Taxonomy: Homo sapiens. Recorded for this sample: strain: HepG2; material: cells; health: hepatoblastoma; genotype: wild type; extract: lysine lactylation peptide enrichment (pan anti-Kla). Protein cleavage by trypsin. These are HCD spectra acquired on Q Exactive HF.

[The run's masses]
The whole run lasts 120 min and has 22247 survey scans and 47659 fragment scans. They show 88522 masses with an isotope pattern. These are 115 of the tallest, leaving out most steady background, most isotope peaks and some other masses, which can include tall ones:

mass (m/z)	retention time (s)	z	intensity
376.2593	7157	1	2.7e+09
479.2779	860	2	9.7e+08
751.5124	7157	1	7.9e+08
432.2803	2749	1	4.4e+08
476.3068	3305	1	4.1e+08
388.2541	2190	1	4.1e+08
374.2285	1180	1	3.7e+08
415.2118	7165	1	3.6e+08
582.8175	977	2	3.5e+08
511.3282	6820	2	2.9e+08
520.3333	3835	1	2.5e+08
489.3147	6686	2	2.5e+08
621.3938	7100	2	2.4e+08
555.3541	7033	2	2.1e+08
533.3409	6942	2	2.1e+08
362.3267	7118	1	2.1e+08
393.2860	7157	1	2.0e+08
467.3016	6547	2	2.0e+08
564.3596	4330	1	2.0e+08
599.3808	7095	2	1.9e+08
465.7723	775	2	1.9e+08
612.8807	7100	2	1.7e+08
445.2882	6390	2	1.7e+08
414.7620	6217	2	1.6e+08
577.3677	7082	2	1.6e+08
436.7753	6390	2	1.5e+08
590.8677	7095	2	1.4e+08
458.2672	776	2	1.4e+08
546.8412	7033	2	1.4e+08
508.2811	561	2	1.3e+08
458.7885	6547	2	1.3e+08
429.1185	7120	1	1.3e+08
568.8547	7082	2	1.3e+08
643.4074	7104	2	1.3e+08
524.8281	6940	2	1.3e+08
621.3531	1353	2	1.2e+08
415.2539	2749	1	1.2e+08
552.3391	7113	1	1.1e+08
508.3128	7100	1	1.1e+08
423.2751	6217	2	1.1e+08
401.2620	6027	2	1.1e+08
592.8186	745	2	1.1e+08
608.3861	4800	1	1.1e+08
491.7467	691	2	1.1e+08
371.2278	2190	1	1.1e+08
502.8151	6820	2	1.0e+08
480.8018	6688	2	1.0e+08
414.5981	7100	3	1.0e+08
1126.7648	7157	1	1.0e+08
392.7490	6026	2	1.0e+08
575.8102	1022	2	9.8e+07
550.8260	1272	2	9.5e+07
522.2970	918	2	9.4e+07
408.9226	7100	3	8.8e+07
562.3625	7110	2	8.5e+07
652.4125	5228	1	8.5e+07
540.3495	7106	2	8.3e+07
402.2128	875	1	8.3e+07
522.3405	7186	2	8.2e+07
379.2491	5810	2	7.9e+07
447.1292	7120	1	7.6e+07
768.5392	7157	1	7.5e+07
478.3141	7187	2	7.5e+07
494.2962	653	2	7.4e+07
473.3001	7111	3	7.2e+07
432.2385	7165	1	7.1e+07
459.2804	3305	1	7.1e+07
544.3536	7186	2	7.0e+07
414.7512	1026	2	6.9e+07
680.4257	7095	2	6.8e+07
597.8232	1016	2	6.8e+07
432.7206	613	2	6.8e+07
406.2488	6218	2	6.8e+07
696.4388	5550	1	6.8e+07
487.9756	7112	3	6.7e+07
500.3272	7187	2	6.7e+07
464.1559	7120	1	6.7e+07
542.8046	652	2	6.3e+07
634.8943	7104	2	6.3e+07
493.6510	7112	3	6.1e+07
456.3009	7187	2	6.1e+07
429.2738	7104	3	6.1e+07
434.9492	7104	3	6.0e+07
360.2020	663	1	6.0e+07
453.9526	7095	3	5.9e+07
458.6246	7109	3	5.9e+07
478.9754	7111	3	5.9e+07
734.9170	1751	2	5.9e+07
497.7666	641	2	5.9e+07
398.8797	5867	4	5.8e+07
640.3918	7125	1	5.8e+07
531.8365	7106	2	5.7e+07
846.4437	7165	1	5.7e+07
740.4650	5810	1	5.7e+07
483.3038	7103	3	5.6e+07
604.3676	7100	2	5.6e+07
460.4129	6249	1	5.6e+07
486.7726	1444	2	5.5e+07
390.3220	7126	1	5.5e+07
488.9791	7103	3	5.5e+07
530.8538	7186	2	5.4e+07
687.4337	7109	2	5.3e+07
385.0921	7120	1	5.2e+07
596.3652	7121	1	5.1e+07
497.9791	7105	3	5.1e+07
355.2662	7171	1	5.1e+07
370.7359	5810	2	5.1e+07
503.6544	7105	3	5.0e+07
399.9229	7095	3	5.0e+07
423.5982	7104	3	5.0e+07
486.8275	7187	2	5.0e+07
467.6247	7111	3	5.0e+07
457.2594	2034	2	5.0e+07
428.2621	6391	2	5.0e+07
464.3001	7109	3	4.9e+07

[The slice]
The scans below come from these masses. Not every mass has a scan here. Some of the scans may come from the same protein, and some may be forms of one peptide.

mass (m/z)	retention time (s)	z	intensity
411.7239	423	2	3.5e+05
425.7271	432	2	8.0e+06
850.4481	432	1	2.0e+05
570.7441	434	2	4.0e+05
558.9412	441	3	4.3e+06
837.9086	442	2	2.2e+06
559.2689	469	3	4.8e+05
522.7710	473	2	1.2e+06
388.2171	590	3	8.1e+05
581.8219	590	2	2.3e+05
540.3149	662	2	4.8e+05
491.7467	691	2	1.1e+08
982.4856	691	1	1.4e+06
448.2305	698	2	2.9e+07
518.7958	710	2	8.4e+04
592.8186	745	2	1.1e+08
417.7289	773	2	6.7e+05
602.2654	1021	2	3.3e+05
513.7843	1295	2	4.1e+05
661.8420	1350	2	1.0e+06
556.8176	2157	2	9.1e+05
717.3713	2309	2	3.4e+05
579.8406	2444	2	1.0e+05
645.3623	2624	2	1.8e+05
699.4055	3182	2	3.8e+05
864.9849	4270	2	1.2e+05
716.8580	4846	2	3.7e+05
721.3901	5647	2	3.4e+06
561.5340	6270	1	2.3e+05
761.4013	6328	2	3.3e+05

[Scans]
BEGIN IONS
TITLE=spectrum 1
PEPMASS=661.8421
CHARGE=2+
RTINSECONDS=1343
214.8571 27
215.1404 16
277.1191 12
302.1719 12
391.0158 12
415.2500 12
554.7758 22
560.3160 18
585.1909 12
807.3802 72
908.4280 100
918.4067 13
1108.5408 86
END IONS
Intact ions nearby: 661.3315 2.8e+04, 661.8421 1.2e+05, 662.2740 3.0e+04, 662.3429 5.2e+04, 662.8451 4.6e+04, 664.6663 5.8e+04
Sequence: TIK(lac)TSC(cam)GNITR, 90%
Protein: Zinc finger protein 687 (ZNF687, Q8N1G0)
Explained peaks: 215.1404 b2; 302.1719 b5++; 554.7758 y9++; 560.3160 y5; 807.3802 y7; 908.4280 y8; 1108.5408 y9

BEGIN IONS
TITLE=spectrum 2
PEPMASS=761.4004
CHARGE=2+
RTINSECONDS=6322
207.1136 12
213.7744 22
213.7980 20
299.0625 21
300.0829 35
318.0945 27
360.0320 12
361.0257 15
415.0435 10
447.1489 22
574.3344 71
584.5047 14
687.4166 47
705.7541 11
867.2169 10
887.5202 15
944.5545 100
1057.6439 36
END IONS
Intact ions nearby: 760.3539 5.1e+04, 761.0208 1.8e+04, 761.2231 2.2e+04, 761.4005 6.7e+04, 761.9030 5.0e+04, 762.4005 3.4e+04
Sequence: DDSFLGK(lac)LGGTLAR, 40%
Protein: Alpha-parvin (PARVA, Q9NVD7), if the peptide is right
Explained peaks: 300.0829 b3-H2O; 318.0945 b3; 447.1489 b4-H2O; 574.3344 y6; 687.4166 y7; 944.5545 y9; 1057.6439 y10

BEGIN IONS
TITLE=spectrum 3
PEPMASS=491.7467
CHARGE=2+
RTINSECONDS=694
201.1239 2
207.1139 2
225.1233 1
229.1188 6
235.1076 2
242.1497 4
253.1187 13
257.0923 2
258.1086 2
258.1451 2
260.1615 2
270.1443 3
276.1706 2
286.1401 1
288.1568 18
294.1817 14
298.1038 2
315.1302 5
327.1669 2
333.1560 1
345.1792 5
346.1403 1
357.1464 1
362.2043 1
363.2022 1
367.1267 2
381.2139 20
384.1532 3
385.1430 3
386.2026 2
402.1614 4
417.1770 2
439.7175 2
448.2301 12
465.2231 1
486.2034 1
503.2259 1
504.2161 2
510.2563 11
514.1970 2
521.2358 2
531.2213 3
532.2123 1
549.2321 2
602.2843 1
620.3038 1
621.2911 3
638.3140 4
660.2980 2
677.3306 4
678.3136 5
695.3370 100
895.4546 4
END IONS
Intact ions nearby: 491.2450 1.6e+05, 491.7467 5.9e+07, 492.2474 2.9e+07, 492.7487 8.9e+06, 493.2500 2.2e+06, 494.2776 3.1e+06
Sequence: SK(lac)GQESFK, 90%
Protein: Nucleophosmin (NPM1, P06748)
Explained peaks: 207.1139 internal-SF-CO; 235.1076 internal-SF; 258.1086 internal-QE; 258.1451 internal-K(lac)G; 260.1615 a2; 270.1443 b2-H2O; 276.1706 y2-H2O; 288.1568 b2; 294.1817 y2; 315.1302 internal-GQE; 327.1669 b3-H2O; 345.1792 b3; 363.2022 y3-H2O; 381.2139 y3; 386.2026 internal-K(lac)GQ; 402.1614 internal-GQES; 439.7175 y7-NH3++; 448.2301 y7++; 510.2563 y4; 602.2843 b5; 620.3038 y5-H2O; 621.2911 y5-NH3; 638.3140 y5; 677.3306 y6-H2O; 678.3136 y6-NH3; 695.3370 y6; 895.4546 y7

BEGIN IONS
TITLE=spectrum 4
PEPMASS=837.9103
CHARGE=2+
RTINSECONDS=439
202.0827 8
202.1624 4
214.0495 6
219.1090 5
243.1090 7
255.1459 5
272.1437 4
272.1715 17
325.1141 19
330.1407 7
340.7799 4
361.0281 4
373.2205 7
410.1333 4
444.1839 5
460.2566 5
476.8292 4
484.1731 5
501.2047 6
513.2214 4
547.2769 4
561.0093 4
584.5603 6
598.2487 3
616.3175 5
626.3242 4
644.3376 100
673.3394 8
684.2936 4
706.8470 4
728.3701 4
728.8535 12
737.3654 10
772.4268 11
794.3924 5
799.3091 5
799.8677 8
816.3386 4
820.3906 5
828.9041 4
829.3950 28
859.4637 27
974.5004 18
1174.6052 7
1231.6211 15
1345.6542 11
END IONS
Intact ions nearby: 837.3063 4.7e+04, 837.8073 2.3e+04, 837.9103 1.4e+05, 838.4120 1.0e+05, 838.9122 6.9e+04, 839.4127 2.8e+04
Sequence: SNQNGK(lac)DSKPSSTPR, 90%
Protein: Nucleophosmin (NPM1, P06748)
Explained peaks: 202.0827 b2; 243.1090 internal-NQ; 255.1459 y2-NH3; 272.1715 y2; 330.1407 b3; 373.2205 y3; 444.1839 b4; 460.2566 y4; 484.1731 b5-NH3; 501.2047 b5; 547.2769 y5; 616.3175 y11++; 626.3242 y6-H2O; 644.3376 y6; 673.3394 y12++; 684.2936 b6-NH3; 728.3701 y13-H2O++; 728.8535 y13-NH3++; 737.3654 y13++; 772.4268 y7; 794.3924 y14++; 799.3091 b7-NH3; 816.3386 b7; 828.9041 precursor-H2O++; 829.3950 precursor-NH3++; 859.4637 y8; 974.5004 y9; 1174.6052 y10; 1231.6211 y11; 1345.6542 y12

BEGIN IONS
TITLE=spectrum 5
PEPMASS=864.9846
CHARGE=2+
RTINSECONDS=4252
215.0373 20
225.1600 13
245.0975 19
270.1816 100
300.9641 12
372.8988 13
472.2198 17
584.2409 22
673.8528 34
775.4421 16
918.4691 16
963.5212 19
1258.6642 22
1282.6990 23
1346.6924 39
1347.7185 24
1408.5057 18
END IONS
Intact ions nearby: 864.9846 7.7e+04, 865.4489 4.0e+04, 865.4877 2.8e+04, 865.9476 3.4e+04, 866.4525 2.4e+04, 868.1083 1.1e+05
Sequence: AVVLPGGTATSPK(lac)M(ox)IAK, 35%
Protein: Zinc finger protein 687 (ZNF687, Q8N1G0), if the peptide is right
Explained peaks: 270.1816 b3; 673.8528 y13++; 775.4421 y6; 963.5212 y8; 1282.6990 y13-CH4SO; 1346.6924 y13

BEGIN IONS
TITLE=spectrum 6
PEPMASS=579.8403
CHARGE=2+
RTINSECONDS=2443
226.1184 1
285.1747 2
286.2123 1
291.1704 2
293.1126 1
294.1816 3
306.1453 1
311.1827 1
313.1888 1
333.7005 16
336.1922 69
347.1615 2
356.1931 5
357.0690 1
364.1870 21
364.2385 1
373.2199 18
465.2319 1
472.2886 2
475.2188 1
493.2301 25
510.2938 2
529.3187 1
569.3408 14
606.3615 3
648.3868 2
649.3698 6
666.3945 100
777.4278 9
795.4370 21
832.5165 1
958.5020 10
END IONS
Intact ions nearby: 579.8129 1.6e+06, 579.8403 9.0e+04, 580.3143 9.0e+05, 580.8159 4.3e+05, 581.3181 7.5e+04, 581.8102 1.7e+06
Sequence: TPQLAKTISK(lac), 40%
Protein: HAUS augmin-like complex subunit 8 (HAUS8, Q9BT25), if the peptide is right
Explained peaks: 529.3187 y9++; 648.3868 y5; 832.5165 y7

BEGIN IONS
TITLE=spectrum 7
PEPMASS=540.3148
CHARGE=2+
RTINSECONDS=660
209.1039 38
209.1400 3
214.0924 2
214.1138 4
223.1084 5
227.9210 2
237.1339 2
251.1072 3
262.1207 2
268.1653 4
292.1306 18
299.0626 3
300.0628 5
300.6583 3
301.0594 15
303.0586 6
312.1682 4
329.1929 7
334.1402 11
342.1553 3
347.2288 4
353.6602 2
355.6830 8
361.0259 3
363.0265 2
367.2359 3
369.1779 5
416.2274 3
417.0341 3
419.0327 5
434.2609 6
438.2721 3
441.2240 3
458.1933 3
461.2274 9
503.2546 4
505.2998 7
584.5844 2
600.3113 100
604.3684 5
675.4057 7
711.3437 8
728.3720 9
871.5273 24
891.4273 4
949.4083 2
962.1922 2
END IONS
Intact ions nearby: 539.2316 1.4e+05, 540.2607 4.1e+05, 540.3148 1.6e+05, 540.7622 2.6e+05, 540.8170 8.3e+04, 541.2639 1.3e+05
Sequence: AHPVAVASK(lac)K, 65% or AHPVAVASKK(lac), 20%
Protein: Methyl-CpG-binding domain protein 1 (MBD1, Q9UIS9)
Explained peaks under the best match: 209.1039 b2; 268.1653 internal-PVA; 347.2288 y2; 367.2359 internal-PVAV; 434.2609 y3; 438.2721 internal-PVAVA; 505.2998 y4; 604.3684 y5; 675.4057 y6; 871.5273 y8

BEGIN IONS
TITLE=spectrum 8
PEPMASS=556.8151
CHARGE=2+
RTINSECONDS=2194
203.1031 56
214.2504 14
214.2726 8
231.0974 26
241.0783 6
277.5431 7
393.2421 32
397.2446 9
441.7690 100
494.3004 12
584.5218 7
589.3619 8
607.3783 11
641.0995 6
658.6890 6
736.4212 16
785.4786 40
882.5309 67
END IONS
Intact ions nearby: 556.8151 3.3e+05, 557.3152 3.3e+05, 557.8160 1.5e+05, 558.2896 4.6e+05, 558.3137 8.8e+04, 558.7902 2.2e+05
Sequence: TEPPVK(lac)LEK, 35%
Protein: Breast cancer metastasis-suppressor 1-like protein (BRMS1L, Q5PSV4), if the peptide is right
Explained peaks: 203.1031 a2; 231.0974 b2; 393.2421 y6++; 397.2446 internal-PVK(lac); 441.7690 y7++; 494.3004 internal-PPVK(lac); 589.3619 y4; 607.3783 internal-PPVK(lac)L; 736.4212 internal-PPVK(lac)LE; 785.4786 y6; 882.5309 y7

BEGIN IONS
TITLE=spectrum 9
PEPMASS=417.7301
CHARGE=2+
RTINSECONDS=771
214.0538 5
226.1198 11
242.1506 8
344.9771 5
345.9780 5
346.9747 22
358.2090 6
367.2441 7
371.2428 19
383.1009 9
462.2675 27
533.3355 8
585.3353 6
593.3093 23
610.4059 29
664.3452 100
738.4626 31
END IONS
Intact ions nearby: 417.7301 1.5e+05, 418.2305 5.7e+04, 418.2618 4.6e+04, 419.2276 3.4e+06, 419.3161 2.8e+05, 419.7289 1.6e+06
Sequence: AVAMSK(lac)R, 90%
Protein: RNA-binding protein 14 (RBM14, Q96PK6)
Explained peaks: 242.1506 b3; 358.2090 y2-NH3; 462.2675 y3; 593.3093 y4; 664.3452 y5

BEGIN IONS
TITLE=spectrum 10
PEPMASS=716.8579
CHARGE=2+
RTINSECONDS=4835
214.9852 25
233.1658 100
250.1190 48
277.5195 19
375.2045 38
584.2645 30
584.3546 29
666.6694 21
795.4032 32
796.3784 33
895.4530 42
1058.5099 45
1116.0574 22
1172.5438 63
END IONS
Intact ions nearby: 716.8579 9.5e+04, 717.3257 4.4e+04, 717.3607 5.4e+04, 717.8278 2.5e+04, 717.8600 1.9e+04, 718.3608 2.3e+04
Sequence: FINYVK(lac)NC(cam)FR, 40%
Protein: Nucleophosmin (NPM1, P06748), if the peptide is right
Explained peaks: 233.1658 a2; 375.2045 b3; 796.3784 y5; 895.4530 y6; 1058.5099 y7; 1172.5438 y8

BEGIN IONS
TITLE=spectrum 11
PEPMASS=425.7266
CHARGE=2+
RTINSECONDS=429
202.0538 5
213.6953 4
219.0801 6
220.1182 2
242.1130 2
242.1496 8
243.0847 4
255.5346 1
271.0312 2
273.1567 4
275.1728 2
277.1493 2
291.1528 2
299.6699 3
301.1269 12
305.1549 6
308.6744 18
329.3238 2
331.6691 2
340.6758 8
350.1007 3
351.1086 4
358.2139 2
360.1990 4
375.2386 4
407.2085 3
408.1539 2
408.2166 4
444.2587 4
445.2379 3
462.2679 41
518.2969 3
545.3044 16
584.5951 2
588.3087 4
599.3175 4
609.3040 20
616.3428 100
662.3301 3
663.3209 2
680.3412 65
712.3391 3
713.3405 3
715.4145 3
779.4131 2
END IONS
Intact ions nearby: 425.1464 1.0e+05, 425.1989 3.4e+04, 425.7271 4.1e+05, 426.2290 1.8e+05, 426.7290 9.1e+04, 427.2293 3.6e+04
Relative to scan 9, the neutral mass is about 15.99 Da heavier. The peaks in common include that scan's b3 and y3. Moved by the same mass: scan 9's y4 to 609.3040, y5 to 680.3412.
Sequence: AVAM(ox)SK(lac)R, 90%
Protein: RNA-binding protein 14 (RBM14, Q96PK6)
Explained peaks: 219.0801 internal-AM(ox); 242.1496 b3; 273.1567 y4-CH4SO++; 305.1549 y4++; 308.6744 y5-CH4SO++; 331.6691 y5-H2O++; 340.6758 y5++; 358.2139 y2-NH3; 375.2386 y2; 444.2587 y3-H2O; 445.2379 y3-NH3; 462.2679 y3; 545.3044 y4-CH4SO; 609.3040 y4; 616.3428 y5-CH4SO; 662.3301 y5-H2O; 663.3209 y5-NH3; 680.3412 y5; 715.4145 y6-CH4SO; 779.4131 y6

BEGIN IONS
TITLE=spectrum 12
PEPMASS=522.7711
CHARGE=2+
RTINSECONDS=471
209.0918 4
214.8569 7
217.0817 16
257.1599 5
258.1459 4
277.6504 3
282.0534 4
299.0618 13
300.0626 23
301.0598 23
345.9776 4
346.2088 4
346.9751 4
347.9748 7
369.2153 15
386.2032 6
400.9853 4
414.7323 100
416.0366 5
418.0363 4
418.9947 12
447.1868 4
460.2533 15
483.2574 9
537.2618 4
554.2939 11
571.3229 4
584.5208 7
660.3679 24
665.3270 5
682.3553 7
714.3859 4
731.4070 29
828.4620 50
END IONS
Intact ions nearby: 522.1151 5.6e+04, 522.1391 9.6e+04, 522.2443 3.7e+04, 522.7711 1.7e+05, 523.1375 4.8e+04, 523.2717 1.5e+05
Sequence: DTPAK(lac)NAQK, 90%
Protein: Nucleophosmin (NPM1, P06748)
Explained peaks: 217.0817 b2; 257.1599 y2-H2O; 258.1459 y2-NH3; 346.2088 y3; 369.2153 internal-PAK(lac); 386.2032 internal-AK(lac)N; 414.7323 y7++; 460.2533 y4; 483.2574 internal-PAK(lac)N; 554.2939 internal-PAK(lac)NA; 660.3679 y5; 682.3553 internal-PAK(lac)NAQ; 714.3859 y6-NH3; 731.4070 y6; 828.4620 y7

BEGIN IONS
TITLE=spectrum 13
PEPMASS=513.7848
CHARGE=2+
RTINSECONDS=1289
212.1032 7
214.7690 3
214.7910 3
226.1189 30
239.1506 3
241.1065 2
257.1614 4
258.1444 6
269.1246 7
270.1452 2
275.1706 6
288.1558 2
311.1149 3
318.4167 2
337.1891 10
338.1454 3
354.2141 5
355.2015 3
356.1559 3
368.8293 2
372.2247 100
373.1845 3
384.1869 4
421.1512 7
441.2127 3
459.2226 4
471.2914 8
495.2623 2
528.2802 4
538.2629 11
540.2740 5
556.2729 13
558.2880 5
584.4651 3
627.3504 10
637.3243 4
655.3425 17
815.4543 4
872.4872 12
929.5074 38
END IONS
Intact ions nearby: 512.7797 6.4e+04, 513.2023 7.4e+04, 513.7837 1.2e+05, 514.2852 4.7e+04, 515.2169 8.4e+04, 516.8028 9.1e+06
Sequence: PGGGSK(lac)VPQK, 90%
Protein: Nucleophosmin (NPM1, P06748)
Explained peaks: 212.1032 b3; 226.1189 internal-PQ; 257.1614 y2-H2O; 258.1444 y2-NH3; 269.1246 b4; 270.1452 internal-SK(lac)-H2O; 275.1706 y2; 288.1558 internal-SK(lac); 338.1454 b5-H2O; 354.2141 y3-H2O; 355.2015 y3-NH3; 356.1559 b5; 372.2247 y3; 471.2914 y4; 528.2802 a6; 538.2629 b6-H2O; 556.2729 b6; 627.3504 a7; 637.3243 b7-H2O; 655.3425 b7; 815.4543 y7; 872.4872 y8; 929.5074 y9

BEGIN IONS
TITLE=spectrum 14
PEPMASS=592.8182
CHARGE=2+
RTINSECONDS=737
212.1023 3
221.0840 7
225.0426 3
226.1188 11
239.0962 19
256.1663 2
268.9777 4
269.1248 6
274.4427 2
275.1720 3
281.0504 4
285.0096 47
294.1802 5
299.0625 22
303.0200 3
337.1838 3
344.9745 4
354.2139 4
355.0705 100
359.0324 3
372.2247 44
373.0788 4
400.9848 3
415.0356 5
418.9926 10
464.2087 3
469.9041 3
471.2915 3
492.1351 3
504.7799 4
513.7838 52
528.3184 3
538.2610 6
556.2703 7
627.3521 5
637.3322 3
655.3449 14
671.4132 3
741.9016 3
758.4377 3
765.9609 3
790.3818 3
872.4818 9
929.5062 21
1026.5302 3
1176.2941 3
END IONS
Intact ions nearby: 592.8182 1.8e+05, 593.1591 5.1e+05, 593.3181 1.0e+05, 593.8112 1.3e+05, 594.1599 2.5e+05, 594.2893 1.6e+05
Relative to scan 13, the neutral mass is about 158.07 Da heavier. Shared peaks include scan 13's y2, y3, y4, y8 and y9.
Sequence: SAPGGGSK(lac)VPQK, 75%
Protein: Nucleophosmin (NPM1, P06748), if the peptide is right
Explained peaks: 212.1023 internal-PGG; 226.1188 internal-APG; 269.1248 internal-PGGG; 275.1720 y2; 354.2139 y3-H2O; 372.2247 y3; 471.2915 y4; 504.7799 y10-H2O++; 513.7838 y10++; 556.2703 internal-PGGGSK(lac); 671.4132 y5; 758.4377 y6; 872.4818 y8; 929.5062 y9

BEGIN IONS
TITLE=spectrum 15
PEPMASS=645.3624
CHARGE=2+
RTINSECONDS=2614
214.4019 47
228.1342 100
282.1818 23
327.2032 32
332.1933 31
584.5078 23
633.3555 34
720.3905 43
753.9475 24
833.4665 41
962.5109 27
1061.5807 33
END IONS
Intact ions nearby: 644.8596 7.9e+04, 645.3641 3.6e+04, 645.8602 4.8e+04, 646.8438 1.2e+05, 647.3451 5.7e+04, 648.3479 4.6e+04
Sequence: INVELSTK(lac)GQK as its M+1 isotope, 90%
Protein: RNA-binding protein 14 (RBM14, Q96PK6)
Explained peaks: 228.1342 b2; 327.2032 b3; 332.1933 y3; 633.3555 y5; 720.3905 y6; 833.4665 y7; 962.5109 y8; 1061.5807 y9

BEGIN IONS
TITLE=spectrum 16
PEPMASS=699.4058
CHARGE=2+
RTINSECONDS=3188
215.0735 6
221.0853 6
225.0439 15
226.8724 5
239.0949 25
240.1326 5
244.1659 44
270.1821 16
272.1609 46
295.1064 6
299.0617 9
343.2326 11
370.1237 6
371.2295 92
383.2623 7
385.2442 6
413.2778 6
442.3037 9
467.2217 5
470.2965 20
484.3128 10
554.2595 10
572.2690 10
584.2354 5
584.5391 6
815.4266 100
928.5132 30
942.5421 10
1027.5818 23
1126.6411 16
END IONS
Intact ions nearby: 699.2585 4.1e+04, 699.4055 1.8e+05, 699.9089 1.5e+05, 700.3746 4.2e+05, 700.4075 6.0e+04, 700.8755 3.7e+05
Sequence: K(lac)AVVLPGGTATSPK, 40%
Protein: Zinc finger protein 687 (ZNF687, Q8N1G0), if the peptide is right
Explained peaks: 244.1659 y2; 270.1821 internal-AVV; 272.1609 b2; 343.2326 a3; 371.2295 b3; 442.3037 a4; 470.2965 b4; 815.4266 y9; 928.5132 y10; 1027.5818 y11; 1126.6411 y12

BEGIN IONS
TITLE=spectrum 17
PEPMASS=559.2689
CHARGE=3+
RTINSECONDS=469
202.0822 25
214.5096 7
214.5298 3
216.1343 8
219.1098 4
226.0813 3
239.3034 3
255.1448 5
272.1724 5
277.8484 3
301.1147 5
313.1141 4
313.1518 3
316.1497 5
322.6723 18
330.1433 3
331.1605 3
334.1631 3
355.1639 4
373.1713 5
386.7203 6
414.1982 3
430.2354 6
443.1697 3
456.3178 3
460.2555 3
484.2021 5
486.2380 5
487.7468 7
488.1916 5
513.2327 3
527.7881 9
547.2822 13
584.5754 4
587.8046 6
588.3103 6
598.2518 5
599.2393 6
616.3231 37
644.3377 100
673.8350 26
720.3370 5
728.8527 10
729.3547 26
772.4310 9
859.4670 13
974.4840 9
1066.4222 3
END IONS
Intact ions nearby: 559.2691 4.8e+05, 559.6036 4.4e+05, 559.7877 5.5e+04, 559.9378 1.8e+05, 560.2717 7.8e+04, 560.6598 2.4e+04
Compared with scan 4, this peptide measures about 0.98 Da heavier. The peaks in common include scan 4's y2, y4, y5, y6, y7, y8, y9 and y11++. Shifted by that mass, divided by the ion's charge: scan 4's y12++ to 673.8350.
Sequence: SNQN(deam)GK(lac)DSKPSSTPR, 90%
Protein: Nucleophosmin (NPM1, P06748)
Explained peaks: 202.0822 b2; 216.1343 internal-SK; 255.1448 y2-NH3; 272.1724 y2; 301.1147 internal-QN(deam)G; 313.1141 b3-NH3; 313.1518 internal-DSK-H2O; 316.1497 internal-K(lac)D; 322.6723 y6++; 330.1433 b3; 331.1605 internal-DSK; 373.1713 internal-N(deam)GK(lac); 386.7203 y7++; 430.2354 y8++; 460.2555 y4; 487.7468 y9++; 547.2822 y5; 587.8046 y10++; 588.3103 y10++ isotope; 616.3231 y11++; 644.3377 y6; 673.8350 y12++; 728.8527 y13-H2O++; 729.3547 y13-NH3++; 772.4310 y7; 859.4670 y8; 974.4840 y9

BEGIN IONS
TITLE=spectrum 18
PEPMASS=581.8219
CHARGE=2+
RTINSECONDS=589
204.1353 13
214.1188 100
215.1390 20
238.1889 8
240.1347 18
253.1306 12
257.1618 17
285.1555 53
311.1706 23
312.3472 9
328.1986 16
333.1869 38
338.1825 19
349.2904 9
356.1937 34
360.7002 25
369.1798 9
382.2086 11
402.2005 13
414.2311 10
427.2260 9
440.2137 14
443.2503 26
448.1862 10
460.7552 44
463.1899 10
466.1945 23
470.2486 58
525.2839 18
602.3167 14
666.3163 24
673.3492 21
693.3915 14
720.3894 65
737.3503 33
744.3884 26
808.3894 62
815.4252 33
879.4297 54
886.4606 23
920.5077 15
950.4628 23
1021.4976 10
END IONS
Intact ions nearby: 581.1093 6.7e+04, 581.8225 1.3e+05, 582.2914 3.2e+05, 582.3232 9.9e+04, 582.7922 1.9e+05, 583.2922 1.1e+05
Sequence: LEK(lac)HLHSAR, 90%
Protein: Breast cancer metastasis-suppressor 1-like protein (BRMS1L, Q5PSV4)
Explained peaks: 215.1390 a2; 333.1869 y3; 338.1825 internal-LHS; 360.7002 y6++; 443.2503 b3; 460.7552 y7++; 470.2486 y4; 525.2839 y8++; 693.3915 b5; 720.3894 y6; 920.5077 y7

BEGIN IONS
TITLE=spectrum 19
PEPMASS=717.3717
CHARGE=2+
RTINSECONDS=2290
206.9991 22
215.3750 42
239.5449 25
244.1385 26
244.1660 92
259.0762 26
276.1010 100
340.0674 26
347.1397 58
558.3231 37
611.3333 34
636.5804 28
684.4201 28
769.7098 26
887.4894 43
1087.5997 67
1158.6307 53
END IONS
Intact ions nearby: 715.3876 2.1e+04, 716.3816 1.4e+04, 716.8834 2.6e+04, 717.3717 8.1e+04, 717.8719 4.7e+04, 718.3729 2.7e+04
Sequence: M(ox)QASIEK(lac)GGSLPK, 40%
Protein: Nucleophosmin (NPM1, P06748), if the peptide is right
Explained peaks: 244.1660 y2; 259.0762 b2-NH3; 276.1010 b2; 347.1397 b3; 558.3231 y6; 887.4894 y8; 1087.5997 y10; 1158.6307 y11

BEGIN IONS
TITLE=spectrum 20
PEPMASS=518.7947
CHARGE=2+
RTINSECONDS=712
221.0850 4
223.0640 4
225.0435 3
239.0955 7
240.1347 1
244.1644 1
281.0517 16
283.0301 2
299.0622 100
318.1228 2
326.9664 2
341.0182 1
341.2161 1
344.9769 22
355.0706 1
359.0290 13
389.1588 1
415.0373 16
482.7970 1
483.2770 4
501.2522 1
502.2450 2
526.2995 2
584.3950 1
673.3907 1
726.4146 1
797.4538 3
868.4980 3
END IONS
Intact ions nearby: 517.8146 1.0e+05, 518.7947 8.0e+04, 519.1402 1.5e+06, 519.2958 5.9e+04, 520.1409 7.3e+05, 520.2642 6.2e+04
Sequence: APAAK(lac)AGGPPK, 40%
Protein: Cytoskeleton-associated protein 5 (CKAP5, Q14008), if the peptide is right
Explained peaks: 240.1347 b3; 244.1644 y2; 341.2161 y3; 483.2770 y10++; 526.2995 y6; 726.4146 y7; 797.4538 y8; 868.4980 y9

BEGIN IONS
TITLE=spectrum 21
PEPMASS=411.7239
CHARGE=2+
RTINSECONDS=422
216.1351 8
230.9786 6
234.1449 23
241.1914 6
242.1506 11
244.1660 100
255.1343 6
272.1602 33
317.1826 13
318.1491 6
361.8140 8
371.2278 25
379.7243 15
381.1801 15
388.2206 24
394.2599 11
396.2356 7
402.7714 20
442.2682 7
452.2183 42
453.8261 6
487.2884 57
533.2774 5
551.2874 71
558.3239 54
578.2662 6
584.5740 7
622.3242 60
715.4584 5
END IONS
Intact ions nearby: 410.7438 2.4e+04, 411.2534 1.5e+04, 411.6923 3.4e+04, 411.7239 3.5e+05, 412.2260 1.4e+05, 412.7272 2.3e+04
Sequence: K(lac)AVAM(ox)SK, 90%
Protein: RNA-binding protein 14 (RBM14, Q96PK6)
Explained peaks: 216.1351 y2-H2O; 234.1449 y2; 242.1506 internal-AVA; 244.1660 a2; 255.1343 b2-NH3; 272.1602 b2; 317.1826 y3-CH4SO; 318.1491 internal-VAM(ox); 371.2278 b3; 379.7243 precursor-CH4SO++; 381.1801 y3; 388.2206 y4-CH4SO; 442.2682 b4; 452.2183 y4; 487.2884 y5-CH4SO; 533.2774 y5-H2O; 551.2874 y5; 558.3239 y6-CH4SO; 622.3242 y6

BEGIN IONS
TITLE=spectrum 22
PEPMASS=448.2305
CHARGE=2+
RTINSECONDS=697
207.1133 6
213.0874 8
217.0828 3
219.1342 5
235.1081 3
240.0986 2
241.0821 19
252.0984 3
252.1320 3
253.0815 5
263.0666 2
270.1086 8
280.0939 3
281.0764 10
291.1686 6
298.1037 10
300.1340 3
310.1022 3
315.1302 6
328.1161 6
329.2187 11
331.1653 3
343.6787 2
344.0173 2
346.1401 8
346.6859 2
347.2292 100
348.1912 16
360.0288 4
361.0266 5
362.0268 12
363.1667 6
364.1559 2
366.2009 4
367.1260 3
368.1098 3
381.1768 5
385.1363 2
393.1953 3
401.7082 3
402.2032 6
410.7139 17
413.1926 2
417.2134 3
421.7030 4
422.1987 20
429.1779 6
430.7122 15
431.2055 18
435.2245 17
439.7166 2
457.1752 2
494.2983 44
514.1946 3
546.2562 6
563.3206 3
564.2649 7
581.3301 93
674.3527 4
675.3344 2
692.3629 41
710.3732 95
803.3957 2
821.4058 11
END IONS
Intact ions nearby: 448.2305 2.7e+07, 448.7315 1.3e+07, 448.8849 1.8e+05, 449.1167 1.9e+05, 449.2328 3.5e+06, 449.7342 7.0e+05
Sequence: GQESFKK(lac), 70% or GQESFK(lac)K, 5%
Protein: Nucleophosmin (NPM1, P06748), if the peptide is right
Explained peaks under the best match: 207.1133 internal-SF-CO; 217.0828 internal-ES; 219.1342 y1; 235.1081 internal-SF; 291.1686 y4++; 298.1037 b3-NH3; 315.1302 b3; 329.2187 y2-H2O; 346.6859 y5-H2O++; 347.2292 y2; 385.1363 b4-NH3; 410.7139 y6-H2O++; 439.7166 precursor-NH3++; 494.2983 y3; 563.3206 y4-H2O; 581.3301 y4; 692.3629 y5-H2O; 710.3732 y5; 821.4058 y6-NH3

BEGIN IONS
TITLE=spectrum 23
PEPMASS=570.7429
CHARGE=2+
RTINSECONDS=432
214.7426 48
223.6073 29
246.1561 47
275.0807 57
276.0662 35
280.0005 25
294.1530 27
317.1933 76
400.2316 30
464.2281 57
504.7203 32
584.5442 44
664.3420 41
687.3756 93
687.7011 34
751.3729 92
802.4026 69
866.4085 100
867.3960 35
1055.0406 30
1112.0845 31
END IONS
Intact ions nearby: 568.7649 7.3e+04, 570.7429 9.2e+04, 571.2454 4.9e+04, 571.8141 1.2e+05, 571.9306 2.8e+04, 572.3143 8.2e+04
Sequence: GGC(cam)DSK(lac)M(ox)AAR, 90%
Protein: Methyl-CpG-binding domain protein 1 (MBD1, Q9UIS9)
Explained peaks: 246.1561 y2; 275.0807 b3; 276.0662 internal-C(cam)D; 317.1933 y3; 400.2316 y4-CH4SO; 464.2281 y4; 504.7203 y8-H2O++; 664.3420 y5; 687.3756 y6-CH4SO; 751.3729 y6; 802.4026 y7-CH4SO; 866.4085 y7

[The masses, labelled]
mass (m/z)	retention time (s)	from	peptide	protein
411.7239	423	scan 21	K(lac)AVAM(ox)SK	RBM14
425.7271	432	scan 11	AVAM(ox)SK(lac)R	RBM14
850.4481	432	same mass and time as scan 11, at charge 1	AVAM(ox)SK(lac)R	RBM14
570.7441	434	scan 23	GGC(cam)DSK(lac)M(ox)AAR	MBD1
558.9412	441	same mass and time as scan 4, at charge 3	SNQNGK(lac)DSKPSSTPR	NPM1
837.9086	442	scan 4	SNQNGK(lac)DSKPSSTPR	NPM1
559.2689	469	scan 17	SNQN(deam)GK(lac)DSKPSSTPR	NPM1
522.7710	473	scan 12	DTPAK(lac)NAQK	NPM1
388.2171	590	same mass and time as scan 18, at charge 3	LEK(lac)HLHSAR	BRMS1L
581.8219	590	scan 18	LEK(lac)HLHSAR	BRMS1L
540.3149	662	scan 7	AHPVAVASK(lac)K (site uncertain)	MBD1
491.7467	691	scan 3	SK(lac)GQESFK	NPM1
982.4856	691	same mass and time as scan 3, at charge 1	SK(lac)GQESFK	NPM1
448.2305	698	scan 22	GQESFKK(lac) (uncertain)	NPM1, if the peptide is right
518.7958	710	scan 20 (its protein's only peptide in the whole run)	APAAK(lac)AGGPPK (only a guess)	CKAP5, if the peptide is right (rests on one peptide)
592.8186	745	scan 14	SAPGGGSK(lac)VPQK (uncertain)	NPM1, if the peptide is right
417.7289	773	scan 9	AVAMSK(lac)R	RBM14
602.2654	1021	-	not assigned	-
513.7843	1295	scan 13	PGGGSK(lac)VPQK	NPM1
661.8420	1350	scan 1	TIK(lac)TSC(cam)GNITR	ZNF687
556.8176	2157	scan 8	TEPPVK(lac)LEK (only a guess)	BRMS1L, if the peptide is right
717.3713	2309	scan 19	M(ox)QASIEK(lac)GGSLPK (only a guess)	NPM1, if the peptide is right
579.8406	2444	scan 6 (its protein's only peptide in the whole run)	TPQLAKTISK(lac) (only a guess)	HAUS8, if the peptide is right (rests on one peptide)
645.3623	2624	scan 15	INVELSTK(lac)GQK as its M+1 isotope	RBM14
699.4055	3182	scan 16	K(lac)AVVLPGGTATSPK (only a guess)	ZNF687, if the peptide is right
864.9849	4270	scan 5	AVVLPGGTATSPK(lac)M(ox)IAK (only a guess)	ZNF687, if the peptide is right
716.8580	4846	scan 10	FINYVK(lac)NC(cam)FR (only a guess)	NPM1, if the peptide is right
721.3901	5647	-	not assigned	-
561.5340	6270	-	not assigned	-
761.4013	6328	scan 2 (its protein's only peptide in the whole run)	DDSFLGK(lac)LGGTLAR (only a guess)	PARVA, if the peptide is right (rests on one peptide)

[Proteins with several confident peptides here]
- Scans 3, 4, 12, 13 and 17: 4 peptides of Nucleophosmin (NPM1, P06748). These scans cover residues 145-154 and 198-229 of its 294 residues. Scans 10, 14, 19 and 22 may belong here too.
- Scans 7 and 23: 2 peptides of Methyl-CpG-binding domain protein 1 (MBD1, Q9UIS9). These scans cover residues 76-85 and 272-281 of its 605 residues.
- Scans 9, 11, 15 and 21: 3 peptides of RNA-binding protein 14 (RBM14, Q96PK6). These scans cover residues 142-152 and 594-601 of its 669 residues.